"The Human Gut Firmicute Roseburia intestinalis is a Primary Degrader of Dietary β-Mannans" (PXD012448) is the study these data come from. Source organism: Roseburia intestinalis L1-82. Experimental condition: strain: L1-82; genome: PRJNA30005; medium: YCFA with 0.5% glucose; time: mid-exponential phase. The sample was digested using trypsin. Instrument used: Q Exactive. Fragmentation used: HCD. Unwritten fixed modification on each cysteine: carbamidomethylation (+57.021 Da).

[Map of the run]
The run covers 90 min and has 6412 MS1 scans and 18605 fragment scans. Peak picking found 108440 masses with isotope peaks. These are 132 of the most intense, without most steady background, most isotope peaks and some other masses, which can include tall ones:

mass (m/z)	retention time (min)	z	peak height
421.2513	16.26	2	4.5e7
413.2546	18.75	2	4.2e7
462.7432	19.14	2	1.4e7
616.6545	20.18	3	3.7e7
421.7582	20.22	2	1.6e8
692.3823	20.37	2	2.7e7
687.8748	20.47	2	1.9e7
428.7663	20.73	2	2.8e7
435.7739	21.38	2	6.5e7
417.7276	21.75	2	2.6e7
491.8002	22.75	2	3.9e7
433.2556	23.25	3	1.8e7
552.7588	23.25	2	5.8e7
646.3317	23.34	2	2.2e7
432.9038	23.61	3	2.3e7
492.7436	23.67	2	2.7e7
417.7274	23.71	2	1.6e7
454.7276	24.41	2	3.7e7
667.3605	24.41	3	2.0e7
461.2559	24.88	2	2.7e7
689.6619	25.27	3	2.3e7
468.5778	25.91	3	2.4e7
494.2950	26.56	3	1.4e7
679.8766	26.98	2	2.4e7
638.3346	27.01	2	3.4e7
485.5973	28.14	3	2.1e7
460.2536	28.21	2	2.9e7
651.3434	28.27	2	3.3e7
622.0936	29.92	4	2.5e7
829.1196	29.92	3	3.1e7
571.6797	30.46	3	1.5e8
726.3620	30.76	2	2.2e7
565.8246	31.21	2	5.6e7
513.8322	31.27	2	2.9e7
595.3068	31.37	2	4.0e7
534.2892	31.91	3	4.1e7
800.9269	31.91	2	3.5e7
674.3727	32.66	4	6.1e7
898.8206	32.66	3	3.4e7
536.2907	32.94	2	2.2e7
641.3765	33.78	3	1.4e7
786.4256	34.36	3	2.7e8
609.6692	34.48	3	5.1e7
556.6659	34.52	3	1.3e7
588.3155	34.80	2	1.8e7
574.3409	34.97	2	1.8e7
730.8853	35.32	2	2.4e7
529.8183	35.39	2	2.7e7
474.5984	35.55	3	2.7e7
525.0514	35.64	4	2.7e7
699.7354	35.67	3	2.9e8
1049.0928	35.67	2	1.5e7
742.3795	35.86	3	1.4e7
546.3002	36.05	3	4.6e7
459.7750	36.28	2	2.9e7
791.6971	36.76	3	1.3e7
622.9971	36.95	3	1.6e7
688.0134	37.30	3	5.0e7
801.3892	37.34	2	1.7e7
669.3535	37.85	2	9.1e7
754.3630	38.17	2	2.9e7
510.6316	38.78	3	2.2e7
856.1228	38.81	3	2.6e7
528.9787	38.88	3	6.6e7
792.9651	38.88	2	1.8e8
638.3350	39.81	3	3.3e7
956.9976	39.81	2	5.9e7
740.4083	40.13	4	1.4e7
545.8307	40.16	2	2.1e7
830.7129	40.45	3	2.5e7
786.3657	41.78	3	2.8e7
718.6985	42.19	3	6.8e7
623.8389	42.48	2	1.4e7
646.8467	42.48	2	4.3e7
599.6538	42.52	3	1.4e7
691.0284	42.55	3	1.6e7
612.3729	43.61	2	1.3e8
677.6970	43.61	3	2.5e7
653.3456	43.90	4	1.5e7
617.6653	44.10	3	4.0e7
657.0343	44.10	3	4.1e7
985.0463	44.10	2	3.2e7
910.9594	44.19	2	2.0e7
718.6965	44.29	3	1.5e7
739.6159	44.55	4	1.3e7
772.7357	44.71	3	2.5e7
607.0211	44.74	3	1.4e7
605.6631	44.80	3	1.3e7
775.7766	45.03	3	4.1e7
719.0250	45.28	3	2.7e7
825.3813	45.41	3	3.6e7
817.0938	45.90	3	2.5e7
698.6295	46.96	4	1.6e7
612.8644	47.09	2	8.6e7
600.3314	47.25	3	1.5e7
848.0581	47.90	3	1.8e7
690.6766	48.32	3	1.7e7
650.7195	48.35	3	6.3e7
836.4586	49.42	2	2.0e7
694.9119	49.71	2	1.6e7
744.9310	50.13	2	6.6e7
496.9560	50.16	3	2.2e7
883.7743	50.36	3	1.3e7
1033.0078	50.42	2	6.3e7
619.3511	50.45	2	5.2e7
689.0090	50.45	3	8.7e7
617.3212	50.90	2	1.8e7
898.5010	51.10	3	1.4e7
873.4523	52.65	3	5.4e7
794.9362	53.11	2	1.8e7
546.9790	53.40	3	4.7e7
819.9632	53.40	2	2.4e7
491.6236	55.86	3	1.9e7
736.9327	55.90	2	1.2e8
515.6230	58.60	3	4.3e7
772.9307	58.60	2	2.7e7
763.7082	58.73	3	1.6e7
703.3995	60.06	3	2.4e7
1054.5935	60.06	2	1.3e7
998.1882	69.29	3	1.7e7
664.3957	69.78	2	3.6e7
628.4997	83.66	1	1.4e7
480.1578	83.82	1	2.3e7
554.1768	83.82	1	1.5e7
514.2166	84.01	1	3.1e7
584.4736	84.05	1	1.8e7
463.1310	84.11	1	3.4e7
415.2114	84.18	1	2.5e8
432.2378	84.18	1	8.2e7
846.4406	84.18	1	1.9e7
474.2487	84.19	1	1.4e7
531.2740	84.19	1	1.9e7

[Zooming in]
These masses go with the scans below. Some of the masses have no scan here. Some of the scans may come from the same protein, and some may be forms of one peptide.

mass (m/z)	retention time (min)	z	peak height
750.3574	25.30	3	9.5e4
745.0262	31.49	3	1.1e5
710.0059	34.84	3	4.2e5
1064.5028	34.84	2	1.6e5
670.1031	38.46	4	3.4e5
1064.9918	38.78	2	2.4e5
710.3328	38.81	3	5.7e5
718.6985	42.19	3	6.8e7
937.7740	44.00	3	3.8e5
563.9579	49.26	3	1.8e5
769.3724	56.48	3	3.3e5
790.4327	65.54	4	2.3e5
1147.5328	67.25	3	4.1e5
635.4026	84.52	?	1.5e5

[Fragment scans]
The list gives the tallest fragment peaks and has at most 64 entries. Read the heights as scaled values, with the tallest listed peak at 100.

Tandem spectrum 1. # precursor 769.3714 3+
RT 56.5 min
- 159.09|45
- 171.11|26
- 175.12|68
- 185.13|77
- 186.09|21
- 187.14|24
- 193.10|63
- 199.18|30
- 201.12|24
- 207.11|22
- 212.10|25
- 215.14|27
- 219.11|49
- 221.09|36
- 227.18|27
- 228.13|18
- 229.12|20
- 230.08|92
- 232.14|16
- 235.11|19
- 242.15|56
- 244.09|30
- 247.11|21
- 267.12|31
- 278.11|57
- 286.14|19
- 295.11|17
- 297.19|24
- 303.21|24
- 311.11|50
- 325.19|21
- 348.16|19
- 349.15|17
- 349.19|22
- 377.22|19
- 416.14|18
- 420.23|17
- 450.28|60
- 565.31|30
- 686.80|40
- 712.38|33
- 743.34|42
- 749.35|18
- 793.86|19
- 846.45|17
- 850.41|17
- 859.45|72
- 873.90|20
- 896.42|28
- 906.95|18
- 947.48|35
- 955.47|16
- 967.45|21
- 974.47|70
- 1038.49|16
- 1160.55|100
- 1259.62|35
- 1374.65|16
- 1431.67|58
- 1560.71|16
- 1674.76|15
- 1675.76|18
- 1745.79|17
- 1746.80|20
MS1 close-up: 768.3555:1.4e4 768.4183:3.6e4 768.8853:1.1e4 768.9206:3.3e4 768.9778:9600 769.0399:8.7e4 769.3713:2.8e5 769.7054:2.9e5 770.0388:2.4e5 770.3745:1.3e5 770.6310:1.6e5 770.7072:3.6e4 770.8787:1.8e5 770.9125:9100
Assignment: AIGYGVANEGDVWDFFDFKR
Est. probability: 99%
Also possible: none in contention
Protein: Alcohol dehydrogenase, iron-dependent (ROSINTL182_08423, C7GES1)
What each peak is:
159.09	immonium W
175.12	y1
185.13	b2
228.13	int GVA
242.15	b3
278.11	int GYG
303.21	y2
416.14	int NEGD
450.28	y3
565.31	y4
712.38	y5
859.45	y6
974.47	y7
1160.55	y8
1259.62	y9
1374.65	y10
1431.67	y11
1560.71	y12
1674.76	y13
1675.76	y13 13C
1745.79	y14
1746.80	y14 13C

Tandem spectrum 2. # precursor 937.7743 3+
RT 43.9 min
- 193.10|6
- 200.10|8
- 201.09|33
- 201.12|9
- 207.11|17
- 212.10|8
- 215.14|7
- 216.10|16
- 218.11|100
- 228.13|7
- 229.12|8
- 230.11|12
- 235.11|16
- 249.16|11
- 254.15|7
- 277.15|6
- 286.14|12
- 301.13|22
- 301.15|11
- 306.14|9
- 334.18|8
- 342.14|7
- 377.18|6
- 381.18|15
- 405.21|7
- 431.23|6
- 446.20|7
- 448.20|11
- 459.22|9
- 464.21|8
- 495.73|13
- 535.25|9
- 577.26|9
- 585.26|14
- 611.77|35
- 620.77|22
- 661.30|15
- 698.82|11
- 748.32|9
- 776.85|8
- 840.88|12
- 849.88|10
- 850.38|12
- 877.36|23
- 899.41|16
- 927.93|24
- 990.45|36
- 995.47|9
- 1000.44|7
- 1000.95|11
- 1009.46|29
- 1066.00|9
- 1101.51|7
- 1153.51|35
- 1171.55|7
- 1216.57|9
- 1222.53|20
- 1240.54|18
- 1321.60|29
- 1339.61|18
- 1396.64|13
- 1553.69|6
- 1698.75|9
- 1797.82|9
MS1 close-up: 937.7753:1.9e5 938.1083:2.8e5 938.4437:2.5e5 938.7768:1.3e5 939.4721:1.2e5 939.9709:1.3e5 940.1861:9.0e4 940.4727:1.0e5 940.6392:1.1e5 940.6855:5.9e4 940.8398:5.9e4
Assignment: YHFHYELYSVGSSQVGYIASAAYAQ
Est. probability: 99%
Also possible: none in contention
Protein: CBM6 domain-containing protein (ROSINTL182_09275, C7GH54)
What each peak is:
200.10	y2-H2O
201.09	y2-NH3
207.11	int AY-CO
212.10	int ASA-H2O
216.10	int SQ
218.11	y2
228.13	int QV
230.11	int ASA
235.11	int AY
249.16	int LY-CO
277.15	int LY
301.13	b2
301.15	int ASAA
306.14	int AAY
334.18	int GYI
377.18	int AAYA
381.18	y3
405.21	int GYIA
448.20	b3
495.73	b7(2+)
577.26	b8(2+)
585.26	b4
611.77	b9-H2O(2+)
620.77	b9(2+)
661.30	b10-H2O(2+)
698.82	b11(2+)
748.32	b5
776.85	b13-H2O(2+)
840.88	b14-H2O(2+)
849.88	b14(2+)
850.38	b14(2+) 13C
877.36	b6
899.41	b15(2+)
927.93	b16(2+)
990.45	b7
1000.44	b17-H2O(2+)
1000.95	b17-NH3(2+)
1009.46	b17(2+)
1066.00	b18(2+)
1101.51	b19(2+)
1153.51	b8
1171.55	b21-H2O(2+)
1222.53	b9-H2O
1240.54	b9
1321.60	b10-H2O
1339.61	b10
1396.64	b11
1698.75	b14
1797.82	b15

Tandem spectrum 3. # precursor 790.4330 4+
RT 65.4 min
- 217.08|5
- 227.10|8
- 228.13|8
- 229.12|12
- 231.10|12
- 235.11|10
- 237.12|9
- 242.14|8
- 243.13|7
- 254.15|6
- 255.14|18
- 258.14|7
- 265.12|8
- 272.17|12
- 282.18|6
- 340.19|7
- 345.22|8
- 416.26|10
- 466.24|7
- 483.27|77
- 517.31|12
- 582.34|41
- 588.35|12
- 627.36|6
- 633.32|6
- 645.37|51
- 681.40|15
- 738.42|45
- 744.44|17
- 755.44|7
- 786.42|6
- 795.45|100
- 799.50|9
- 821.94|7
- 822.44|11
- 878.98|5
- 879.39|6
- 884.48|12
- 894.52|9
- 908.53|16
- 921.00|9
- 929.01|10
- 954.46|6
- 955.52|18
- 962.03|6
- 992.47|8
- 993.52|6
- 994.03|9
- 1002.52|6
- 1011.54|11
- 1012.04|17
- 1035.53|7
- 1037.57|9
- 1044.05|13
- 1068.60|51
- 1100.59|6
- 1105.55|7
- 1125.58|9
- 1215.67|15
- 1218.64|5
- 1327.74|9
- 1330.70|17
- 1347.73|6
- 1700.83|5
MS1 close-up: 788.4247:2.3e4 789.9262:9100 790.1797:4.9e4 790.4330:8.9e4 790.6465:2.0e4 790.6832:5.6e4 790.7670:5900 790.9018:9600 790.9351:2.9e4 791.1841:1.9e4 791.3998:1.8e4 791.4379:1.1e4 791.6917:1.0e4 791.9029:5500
Assignment: SGLLDRIEAIFDKEGITYVELGGVVPNPR with an M+1 precursor
Est. probability: 99%
Also possible: none in contention
Protein: Alcohol dehydrogenase, iron-dependent (ROSINTL182_08423, C7GES1)
What each peak is:
228.13	int LGG
229.12	int LD
237.12	int TY-CO
242.14	y4(2+)
243.13	int IE
255.14	y2-NH3
258.14	b3
265.12	int TY
272.17	y2
466.24	y4-NH3
483.27	y4
582.34	y5
681.40	y6
738.42	y7
755.44	b7
795.45	y8
884.48	b8
908.53	y9
921.00	b17-H2O(2+)
955.52	b9
1002.52	b18-H2O(2+)
1011.54	b18(2+)
1012.04	b18(2+) 13C
1037.57	y10
1068.60	b10
1125.58	b20(2+)
1215.67	b11
1330.70	b12

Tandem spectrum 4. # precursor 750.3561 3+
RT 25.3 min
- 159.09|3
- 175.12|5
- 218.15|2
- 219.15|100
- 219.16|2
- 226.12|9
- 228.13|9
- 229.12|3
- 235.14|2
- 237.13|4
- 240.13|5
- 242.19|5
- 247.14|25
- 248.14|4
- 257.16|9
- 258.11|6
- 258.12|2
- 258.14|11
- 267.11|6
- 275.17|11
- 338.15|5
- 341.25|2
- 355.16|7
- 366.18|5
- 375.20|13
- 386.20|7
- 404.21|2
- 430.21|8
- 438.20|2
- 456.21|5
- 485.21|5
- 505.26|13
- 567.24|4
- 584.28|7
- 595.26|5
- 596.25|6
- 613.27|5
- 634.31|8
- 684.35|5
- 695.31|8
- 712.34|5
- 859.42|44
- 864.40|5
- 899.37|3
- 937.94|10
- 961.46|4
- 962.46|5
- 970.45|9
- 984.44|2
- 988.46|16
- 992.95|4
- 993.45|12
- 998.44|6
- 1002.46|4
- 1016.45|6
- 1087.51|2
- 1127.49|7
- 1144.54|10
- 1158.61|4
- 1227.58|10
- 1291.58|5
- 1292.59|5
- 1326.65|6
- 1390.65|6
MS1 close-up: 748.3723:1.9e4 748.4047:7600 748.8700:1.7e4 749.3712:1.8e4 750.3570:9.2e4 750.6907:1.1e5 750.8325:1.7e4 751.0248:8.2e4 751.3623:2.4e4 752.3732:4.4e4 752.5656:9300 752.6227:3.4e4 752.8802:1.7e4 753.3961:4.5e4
Assignment: FVQFAEHVM[Oxidation]GVEPQETEQK
Est. probability: 99%
Also possible: none in contention
Protein: Alcohol dehydrogenase, iron-dependent (ROSINTL182_08423, C7GES1)
What each peak is:
219.15	a2
226.12	int PQ
228.13	int VQ
229.12	int VE
237.13	int HV
247.14	b2
257.16	y2-H2O
258.11	int QE
258.14	y2-NH3
267.11	int EH
275.17	y2
338.15	int AEH
355.16	int EPQ
366.18	int EHV
375.20	b3
386.20	y3-H2O
404.21	y3
430.21	b7(2+)
456.21	int PQET
485.21	int FAEH
505.26	y4
634.31	y5
859.42	b7
864.40	y15(2+)
937.94	y16(2+)
970.45	y8-H2O
988.46	y8
992.95	y17-H2O(2+)
993.45	y17-NH3(2+)
1144.54	y10
1227.58	y11-CH4SO
1291.58	y11
1292.59	y11 13C
1326.65	y12-CH4SO
1390.65	b12

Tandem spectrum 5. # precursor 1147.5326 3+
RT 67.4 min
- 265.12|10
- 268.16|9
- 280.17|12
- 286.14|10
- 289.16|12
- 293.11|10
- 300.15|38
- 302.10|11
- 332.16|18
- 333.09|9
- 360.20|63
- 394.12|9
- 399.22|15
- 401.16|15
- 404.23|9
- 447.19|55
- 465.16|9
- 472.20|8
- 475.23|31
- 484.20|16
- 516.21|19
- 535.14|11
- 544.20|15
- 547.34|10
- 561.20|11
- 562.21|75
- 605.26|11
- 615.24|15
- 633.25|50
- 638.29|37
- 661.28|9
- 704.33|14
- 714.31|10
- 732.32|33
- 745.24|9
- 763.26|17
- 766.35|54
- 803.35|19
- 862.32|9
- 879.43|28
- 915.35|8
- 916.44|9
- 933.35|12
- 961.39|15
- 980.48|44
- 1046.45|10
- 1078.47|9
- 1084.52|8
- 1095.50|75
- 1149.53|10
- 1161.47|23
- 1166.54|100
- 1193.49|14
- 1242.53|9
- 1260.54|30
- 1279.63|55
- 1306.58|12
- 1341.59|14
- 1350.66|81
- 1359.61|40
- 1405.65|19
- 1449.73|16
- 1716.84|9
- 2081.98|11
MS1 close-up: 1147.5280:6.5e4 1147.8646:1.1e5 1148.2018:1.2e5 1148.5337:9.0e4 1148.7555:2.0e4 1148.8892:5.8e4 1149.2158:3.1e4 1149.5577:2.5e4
Assignment: AVEVSDCGDLDVVPAYDDAVALADTIQYDANR
Est. probability: 99%
Also possible: none in contention
Protein: CBM6 domain-containing protein (ROSINTL182_09275, C7GH54)
What each peak is:
268.16	int VPA
286.14	int GDL
289.16	y2
300.15	b3
302.10	int DDA
332.16	int PAY
333.09	int DCG
360.20	y3
394.12	int YDD
399.22	b4
401.16	int GDLD
447.19	int PAYD
465.16	int AYDD
475.23	y4
562.21	int PAYDD
633.25	int PAYDDA
638.29	y5
766.35	y6
879.43	y7
915.35	b9-H2O
933.35	b9
980.48	y8
1046.45	b10
1078.47	y9-NH3
1095.50	y9
1161.47	b11
1166.54	y10
1242.53	b12-H2O
1260.54	b12
1279.63	y11
1341.59	b13-H2O
1350.66	y12
1359.61	b13
1449.73	y13
2081.98	y19

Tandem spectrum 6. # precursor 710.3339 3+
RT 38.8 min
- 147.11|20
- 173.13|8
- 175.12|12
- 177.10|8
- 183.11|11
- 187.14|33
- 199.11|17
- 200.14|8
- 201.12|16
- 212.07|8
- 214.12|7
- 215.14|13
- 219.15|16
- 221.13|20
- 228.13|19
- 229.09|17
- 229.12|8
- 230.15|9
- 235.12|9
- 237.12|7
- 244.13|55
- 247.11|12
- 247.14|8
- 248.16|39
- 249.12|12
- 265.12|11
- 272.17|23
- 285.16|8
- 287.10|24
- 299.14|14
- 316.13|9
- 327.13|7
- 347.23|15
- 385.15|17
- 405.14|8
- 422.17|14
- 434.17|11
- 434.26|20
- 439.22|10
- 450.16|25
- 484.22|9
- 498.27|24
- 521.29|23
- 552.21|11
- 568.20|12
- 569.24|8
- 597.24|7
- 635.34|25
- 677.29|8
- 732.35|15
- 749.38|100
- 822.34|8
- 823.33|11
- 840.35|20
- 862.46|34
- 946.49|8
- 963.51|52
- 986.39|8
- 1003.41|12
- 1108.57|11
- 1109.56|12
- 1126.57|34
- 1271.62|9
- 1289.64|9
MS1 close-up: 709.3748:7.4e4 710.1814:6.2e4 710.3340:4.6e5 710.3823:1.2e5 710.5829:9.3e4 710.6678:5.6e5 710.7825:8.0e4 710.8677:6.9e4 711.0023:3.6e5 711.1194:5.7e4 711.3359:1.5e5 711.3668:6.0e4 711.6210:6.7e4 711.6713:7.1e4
Assignment: SGVFN[Deamidated]GNYYYTINNSSVTK
Est. probability: 90%
Also possible: SGVFNGN[Deamidated]YYYTINNSSVTK, 5%
These differ only in where the modification sits.
Protein: CBM6 domain-containing protein (ROSINTL182_09275, C7GH54)
What each peak is for the first candidate:
147.11	y1
173.13	int VT-CO
183.11	int VT-H2O
187.14	int TI-CO
200.14	int IN-CO
201.12	int VT
215.14	int TI
219.15	int VF-CO
228.13	int IN
229.09	int NN
230.15	y2-H2O
237.12	int YT-CO
244.13	b3
247.11	int YT-H2O
247.14	int VF
248.16	y2
265.12	int YT
287.10	int N[Deamidated]GN
299.14	int YY-CO
316.13	int NNS
327.13	int YY
347.23	y3
434.17	int FN[Deamidated]GN
434.26	y4
450.16	int N[Deamidated]GNY
521.29	y5
635.34	y6
677.29	b7
732.35	y7-NH3
749.38	y7
822.34	b8-H2O
823.33	b8-NH3
840.35	b8
862.46	y8
946.49	y9-NH3
963.51	y9
986.39	b9-NH3
1003.41	b9
1108.57	y10-H2O
1126.57	y10
1271.62	y11-H2O
1289.64	y11

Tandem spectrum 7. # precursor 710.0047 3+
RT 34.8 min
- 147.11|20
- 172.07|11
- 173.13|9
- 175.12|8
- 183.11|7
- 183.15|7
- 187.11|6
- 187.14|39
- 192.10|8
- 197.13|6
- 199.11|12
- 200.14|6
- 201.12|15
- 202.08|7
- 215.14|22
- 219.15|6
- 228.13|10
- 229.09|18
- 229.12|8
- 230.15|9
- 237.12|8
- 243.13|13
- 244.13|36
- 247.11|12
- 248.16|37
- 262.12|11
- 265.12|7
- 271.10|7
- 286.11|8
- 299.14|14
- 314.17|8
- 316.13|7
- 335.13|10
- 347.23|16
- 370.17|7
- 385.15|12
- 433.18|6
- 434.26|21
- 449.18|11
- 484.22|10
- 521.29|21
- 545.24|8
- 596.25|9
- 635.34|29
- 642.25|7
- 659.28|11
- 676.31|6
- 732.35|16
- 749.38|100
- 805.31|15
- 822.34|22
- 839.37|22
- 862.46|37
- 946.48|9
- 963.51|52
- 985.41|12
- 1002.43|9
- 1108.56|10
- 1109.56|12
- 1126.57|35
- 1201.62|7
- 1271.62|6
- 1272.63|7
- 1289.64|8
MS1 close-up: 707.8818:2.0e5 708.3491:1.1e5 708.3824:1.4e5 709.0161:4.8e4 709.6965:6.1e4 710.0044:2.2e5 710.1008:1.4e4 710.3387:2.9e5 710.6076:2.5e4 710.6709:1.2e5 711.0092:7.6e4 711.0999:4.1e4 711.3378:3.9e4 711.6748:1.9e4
Against scan 6, the neutral mass is about 0.99 Da lighter. The peaks in common include scan 6's y4, y5, y6, y7, y8, y9, y10 and y11. Moved by the same mass: scan 6's b7 to 676.31, b8 to 839.37, b9 to 1002.43.
Assignment: SGVFNGNYYYTINNSSVTK
Est. probability: 99%
Also possible: none in contention
Protein: CBM6 domain-containing protein (ROSINTL182_09275, C7GH54)
What each peak is:
147.11	y1
172.07	int NG
173.13	int VT-CO
183.11	int VT-H2O
187.11	int SV
187.14	int TI-CO
197.13	int TI-H2O
200.14	int IN-CO
201.12	int VT
202.08	int NS
215.14	int TI
228.13	int IN
229.09	int NN
230.15	y2-H2O
237.12	int YT-CO
244.13	b3
247.11	int YT-H2O
248.16	y2
262.12	int FN
265.12	int YT
286.11	int NGN
316.13	int NNS
335.13	int GNY
347.23	y3
433.18	int FNGN
434.26	y4
449.18	int NGNY
521.29	y5
545.24	b6-NH3
635.34	y6
659.28	b7-NH3
676.31	b7
732.35	y7-NH3
749.38	y7
822.34	b8-NH3
839.37	b8
862.46	y8
946.48	y9-NH3
963.51	y9
985.41	b9-NH3
1002.43	b9
1108.56	y10-H2O
1109.56	y10-H2O 13C
1126.57	y10
1271.62	y11-H2O
1272.63	y11-H2O 13C
1289.64	y11

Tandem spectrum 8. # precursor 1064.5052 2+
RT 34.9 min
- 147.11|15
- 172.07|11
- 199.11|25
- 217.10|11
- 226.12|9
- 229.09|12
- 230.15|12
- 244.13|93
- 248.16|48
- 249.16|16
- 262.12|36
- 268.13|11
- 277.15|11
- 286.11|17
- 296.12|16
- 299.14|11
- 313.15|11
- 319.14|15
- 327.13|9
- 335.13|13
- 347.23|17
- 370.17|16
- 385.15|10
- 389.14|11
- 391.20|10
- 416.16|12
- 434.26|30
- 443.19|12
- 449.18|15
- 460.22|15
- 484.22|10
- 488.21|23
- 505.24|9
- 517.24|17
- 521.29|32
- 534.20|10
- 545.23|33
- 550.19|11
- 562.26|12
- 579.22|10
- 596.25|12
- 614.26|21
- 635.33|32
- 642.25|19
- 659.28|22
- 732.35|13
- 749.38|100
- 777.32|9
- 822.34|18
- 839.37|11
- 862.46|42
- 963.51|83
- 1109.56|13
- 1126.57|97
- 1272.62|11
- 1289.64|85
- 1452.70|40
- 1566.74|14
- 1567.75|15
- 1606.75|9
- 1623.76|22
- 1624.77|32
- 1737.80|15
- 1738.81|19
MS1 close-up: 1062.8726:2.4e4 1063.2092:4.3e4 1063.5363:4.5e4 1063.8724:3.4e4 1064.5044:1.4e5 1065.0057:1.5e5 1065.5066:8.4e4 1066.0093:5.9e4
Same neutral mass as scan 7, in a different charge state and at about the same time. Shared peaks include scan 7's y4, y5, y6, y7, y8, y9, y10 and y11.
Assignment: SGVFNGNYYYTINNSSVTK
Est. probability: 99%
Also possible: none in contention
Protein: CBM6 domain-containing protein (ROSINTL182_09275, C7GH54)
What each peak is:
147.11	y1
172.07	int NG
226.12	b3-H2O
229.09	int NN
230.15	y2-H2O
244.13	b3
248.16	y2
262.12	int FN
286.11	int NGN
299.14	int YY-CO
319.14	int FNG
327.13	int YY
335.13	int GNY
347.23	y3
391.20	b4
434.26	y4
449.18	int NGNY
488.21	b5-NH3
505.24	b5
521.29	y5
545.23	b6-NH3
562.26	b6
635.33	y6
659.28	b7-NH3
732.35	y7-NH3
749.38	y7
822.34	b8-NH3
839.37	b8
862.46	y8
963.51	y9
1126.57	y10
1272.62	y11-NH3
1289.64	y11
1452.70	y12
1566.74	y13
1567.75	y13 13C
1606.75	y14-NH3
1623.76	y14
1624.77	y14 13C
1737.80	y15
1738.81	y15 13C

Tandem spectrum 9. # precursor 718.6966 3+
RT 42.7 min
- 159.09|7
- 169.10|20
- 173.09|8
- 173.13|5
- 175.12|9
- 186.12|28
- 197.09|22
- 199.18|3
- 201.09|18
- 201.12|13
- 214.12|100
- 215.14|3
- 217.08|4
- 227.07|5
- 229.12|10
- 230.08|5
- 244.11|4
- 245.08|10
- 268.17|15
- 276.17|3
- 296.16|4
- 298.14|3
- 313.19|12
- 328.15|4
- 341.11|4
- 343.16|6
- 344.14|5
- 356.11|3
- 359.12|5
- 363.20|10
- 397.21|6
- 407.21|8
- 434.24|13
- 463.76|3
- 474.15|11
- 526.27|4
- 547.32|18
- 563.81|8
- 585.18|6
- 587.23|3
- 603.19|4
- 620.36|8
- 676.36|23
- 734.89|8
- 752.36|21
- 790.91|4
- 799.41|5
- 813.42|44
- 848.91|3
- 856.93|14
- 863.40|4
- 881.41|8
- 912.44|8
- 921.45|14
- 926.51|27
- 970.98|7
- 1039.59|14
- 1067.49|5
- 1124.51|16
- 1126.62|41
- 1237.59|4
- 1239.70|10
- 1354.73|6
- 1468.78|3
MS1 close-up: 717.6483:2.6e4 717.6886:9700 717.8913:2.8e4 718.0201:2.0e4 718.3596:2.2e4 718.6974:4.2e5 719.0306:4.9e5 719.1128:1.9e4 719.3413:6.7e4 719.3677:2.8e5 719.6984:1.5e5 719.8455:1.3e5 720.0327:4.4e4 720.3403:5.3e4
Assignment: none found

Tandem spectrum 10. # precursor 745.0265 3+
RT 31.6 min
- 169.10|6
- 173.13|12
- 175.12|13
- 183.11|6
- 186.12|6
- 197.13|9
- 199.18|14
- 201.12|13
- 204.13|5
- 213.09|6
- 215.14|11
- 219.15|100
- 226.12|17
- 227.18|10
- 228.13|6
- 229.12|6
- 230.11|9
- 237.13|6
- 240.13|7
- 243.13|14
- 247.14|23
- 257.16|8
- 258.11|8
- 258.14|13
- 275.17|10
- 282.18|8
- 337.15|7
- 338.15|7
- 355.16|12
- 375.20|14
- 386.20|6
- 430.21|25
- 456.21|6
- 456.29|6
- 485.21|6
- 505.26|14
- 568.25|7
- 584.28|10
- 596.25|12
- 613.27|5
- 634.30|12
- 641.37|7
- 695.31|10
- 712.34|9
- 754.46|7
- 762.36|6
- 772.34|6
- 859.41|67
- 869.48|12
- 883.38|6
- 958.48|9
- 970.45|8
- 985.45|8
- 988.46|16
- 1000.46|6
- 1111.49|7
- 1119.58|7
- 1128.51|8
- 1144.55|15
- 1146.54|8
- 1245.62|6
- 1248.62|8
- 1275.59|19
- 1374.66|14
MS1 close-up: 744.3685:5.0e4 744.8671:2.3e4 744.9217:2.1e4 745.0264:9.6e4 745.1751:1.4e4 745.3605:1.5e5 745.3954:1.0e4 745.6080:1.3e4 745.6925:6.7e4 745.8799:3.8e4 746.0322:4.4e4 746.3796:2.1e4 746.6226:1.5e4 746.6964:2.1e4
Against scan 4, the neutral mass is about 15.99 Da lighter. Recurring here: scan 4's b3, b7, b7(2+), y2, y4, y5, y8 and y10. Moved by the same mass: scan 4's b12 to 1374.66, y11 to 1275.59.
Assignment: FVQFAEHVMGVEPQETEQK
Est. probability: 99%
Also possible: none in contention
Protein: Alcohol dehydrogenase, iron-dependent (ROSINTL182_08423, C7GES1)
What each peak is:
201.12	int VE-CO
219.15	a2
226.12	int PQ
228.13	int VQ
229.12	int VE
230.11	int QE-CO
237.13	int HV
247.14	b2
257.16	y2-H2O
258.11	int QE
258.14	y2-NH3
275.17	y2
337.15	int EPQ-H2O
338.15	int AEH
355.16	int EPQ
375.20	b3
386.20	y3-H2O
430.21	b7(2+)
456.21	int PQET
485.21	int FAEH
505.26	y4
634.30	y5
762.36	y6
859.41	b7
958.48	b8
970.45	y8-H2O
985.45	y17-NH3(2+)
988.46	y8
1144.55	y10
1146.54	b10
1245.62	b11
1275.59	y11
1374.66	b12

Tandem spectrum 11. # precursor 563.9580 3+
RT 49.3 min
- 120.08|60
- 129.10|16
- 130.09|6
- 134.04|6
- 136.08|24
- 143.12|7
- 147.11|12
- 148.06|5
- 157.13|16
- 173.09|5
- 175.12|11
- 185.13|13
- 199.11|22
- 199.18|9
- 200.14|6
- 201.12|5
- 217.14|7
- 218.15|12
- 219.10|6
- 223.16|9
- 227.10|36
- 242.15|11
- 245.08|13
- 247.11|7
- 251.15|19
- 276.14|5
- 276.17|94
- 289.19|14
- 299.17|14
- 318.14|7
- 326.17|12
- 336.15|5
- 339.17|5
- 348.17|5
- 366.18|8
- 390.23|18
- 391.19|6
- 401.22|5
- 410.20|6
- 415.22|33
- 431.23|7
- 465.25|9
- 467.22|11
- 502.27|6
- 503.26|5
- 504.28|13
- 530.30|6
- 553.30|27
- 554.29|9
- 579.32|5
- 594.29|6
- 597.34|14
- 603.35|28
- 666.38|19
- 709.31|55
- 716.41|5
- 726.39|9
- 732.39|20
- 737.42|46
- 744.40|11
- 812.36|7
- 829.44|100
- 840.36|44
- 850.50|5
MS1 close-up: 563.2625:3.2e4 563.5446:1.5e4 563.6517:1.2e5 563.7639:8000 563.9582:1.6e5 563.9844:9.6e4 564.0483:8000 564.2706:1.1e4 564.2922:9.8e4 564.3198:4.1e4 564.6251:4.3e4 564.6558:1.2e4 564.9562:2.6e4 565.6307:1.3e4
Assignment: HLDVEDMIAIYTAAK
Est. probability: 99%
Also possible: none in contention
Protein: Alcohol dehydrogenase, iron-dependent (ROSINTL182_08423, C7GES1)
What each peak is:
129.10	y1-H2O
130.09	y1-NH3
136.08	immonium Y
147.11	y1
200.14	y2-H2O
201.12	y2-NH3
218.15	y2
223.16	a2
251.15	b2
289.19	y3
318.14	int YTA-H2O
336.15	int YTA
348.17	b3-H2O
366.18	b3
390.23	y4
465.25	b4
553.30	y5
594.29	b5
666.38	y6
709.31	b6
737.42	y7
812.36	a7
840.36	b7
850.50	y8

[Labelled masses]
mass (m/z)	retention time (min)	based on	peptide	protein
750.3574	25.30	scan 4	FVQFAEHVM[Oxidation]GVEPQETEQK	Alcohol dehydrogenase, iron-dependent (C7GES1)
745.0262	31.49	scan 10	FVQFAEHVMGVEPQETEQK	Alcohol dehydrogenase, iron-dependent (C7GES1)
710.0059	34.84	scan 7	SGVFNGNYYYTINNSSVTK	CBM6 domain-containing protein (C7GH54)
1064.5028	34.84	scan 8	SGVFNGNYYYTINNSSVTK	CBM6 domain-containing protein (C7GH54)
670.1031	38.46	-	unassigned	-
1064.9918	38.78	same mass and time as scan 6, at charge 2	SGVFN[Deamidated]GNYYYTINNSSVTK (site uncertain)	CBM6 domain-containing protein (C7GH54)
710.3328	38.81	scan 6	SGVFN[Deamidated]GNYYYTINNSSVTK (site uncertain)	CBM6 domain-containing protein (C7GH54)
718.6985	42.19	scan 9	unassigned	-
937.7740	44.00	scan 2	YHFHYELYSVGSSQVGYIASAAYAQ	CBM6 domain-containing protein (C7GH54)
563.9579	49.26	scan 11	HLDVEDMIAIYTAAK	Alcohol dehydrogenase, iron-dependent (C7GES1)
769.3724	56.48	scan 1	AIGYGVANEGDVWDFFDFKR	Alcohol dehydrogenase, iron-dependent (C7GES1)
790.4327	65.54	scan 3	SGLLDRIEAIFDKEGITYVELGGVVPNPR with an M+1 precursor	Alcohol dehydrogenase, iron-dependent (C7GES1)
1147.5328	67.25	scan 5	AVEVSDCGDLDVVPAYDDAVALADTIQYDANR	CBM6 domain-containing protein (C7GH54)
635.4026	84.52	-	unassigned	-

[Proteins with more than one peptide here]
- Scans 1, 3, 4, 10 and 11: 4 peptides of Alcohol dehydrogenase, iron-dependent (ROSINTL182_08423, C7GES1). These scans cover residues 50-78, 111-130, 310-328 and 382-396 of its 396 residues.
- Scans 2, 5, 6, 7 and 8: 3 peptides of CBM6 domain-containing protein (ROSINTL182_09275, C7GH54). These scans cover residues 63-94, 103-121 and 176-200 of its 200 residues.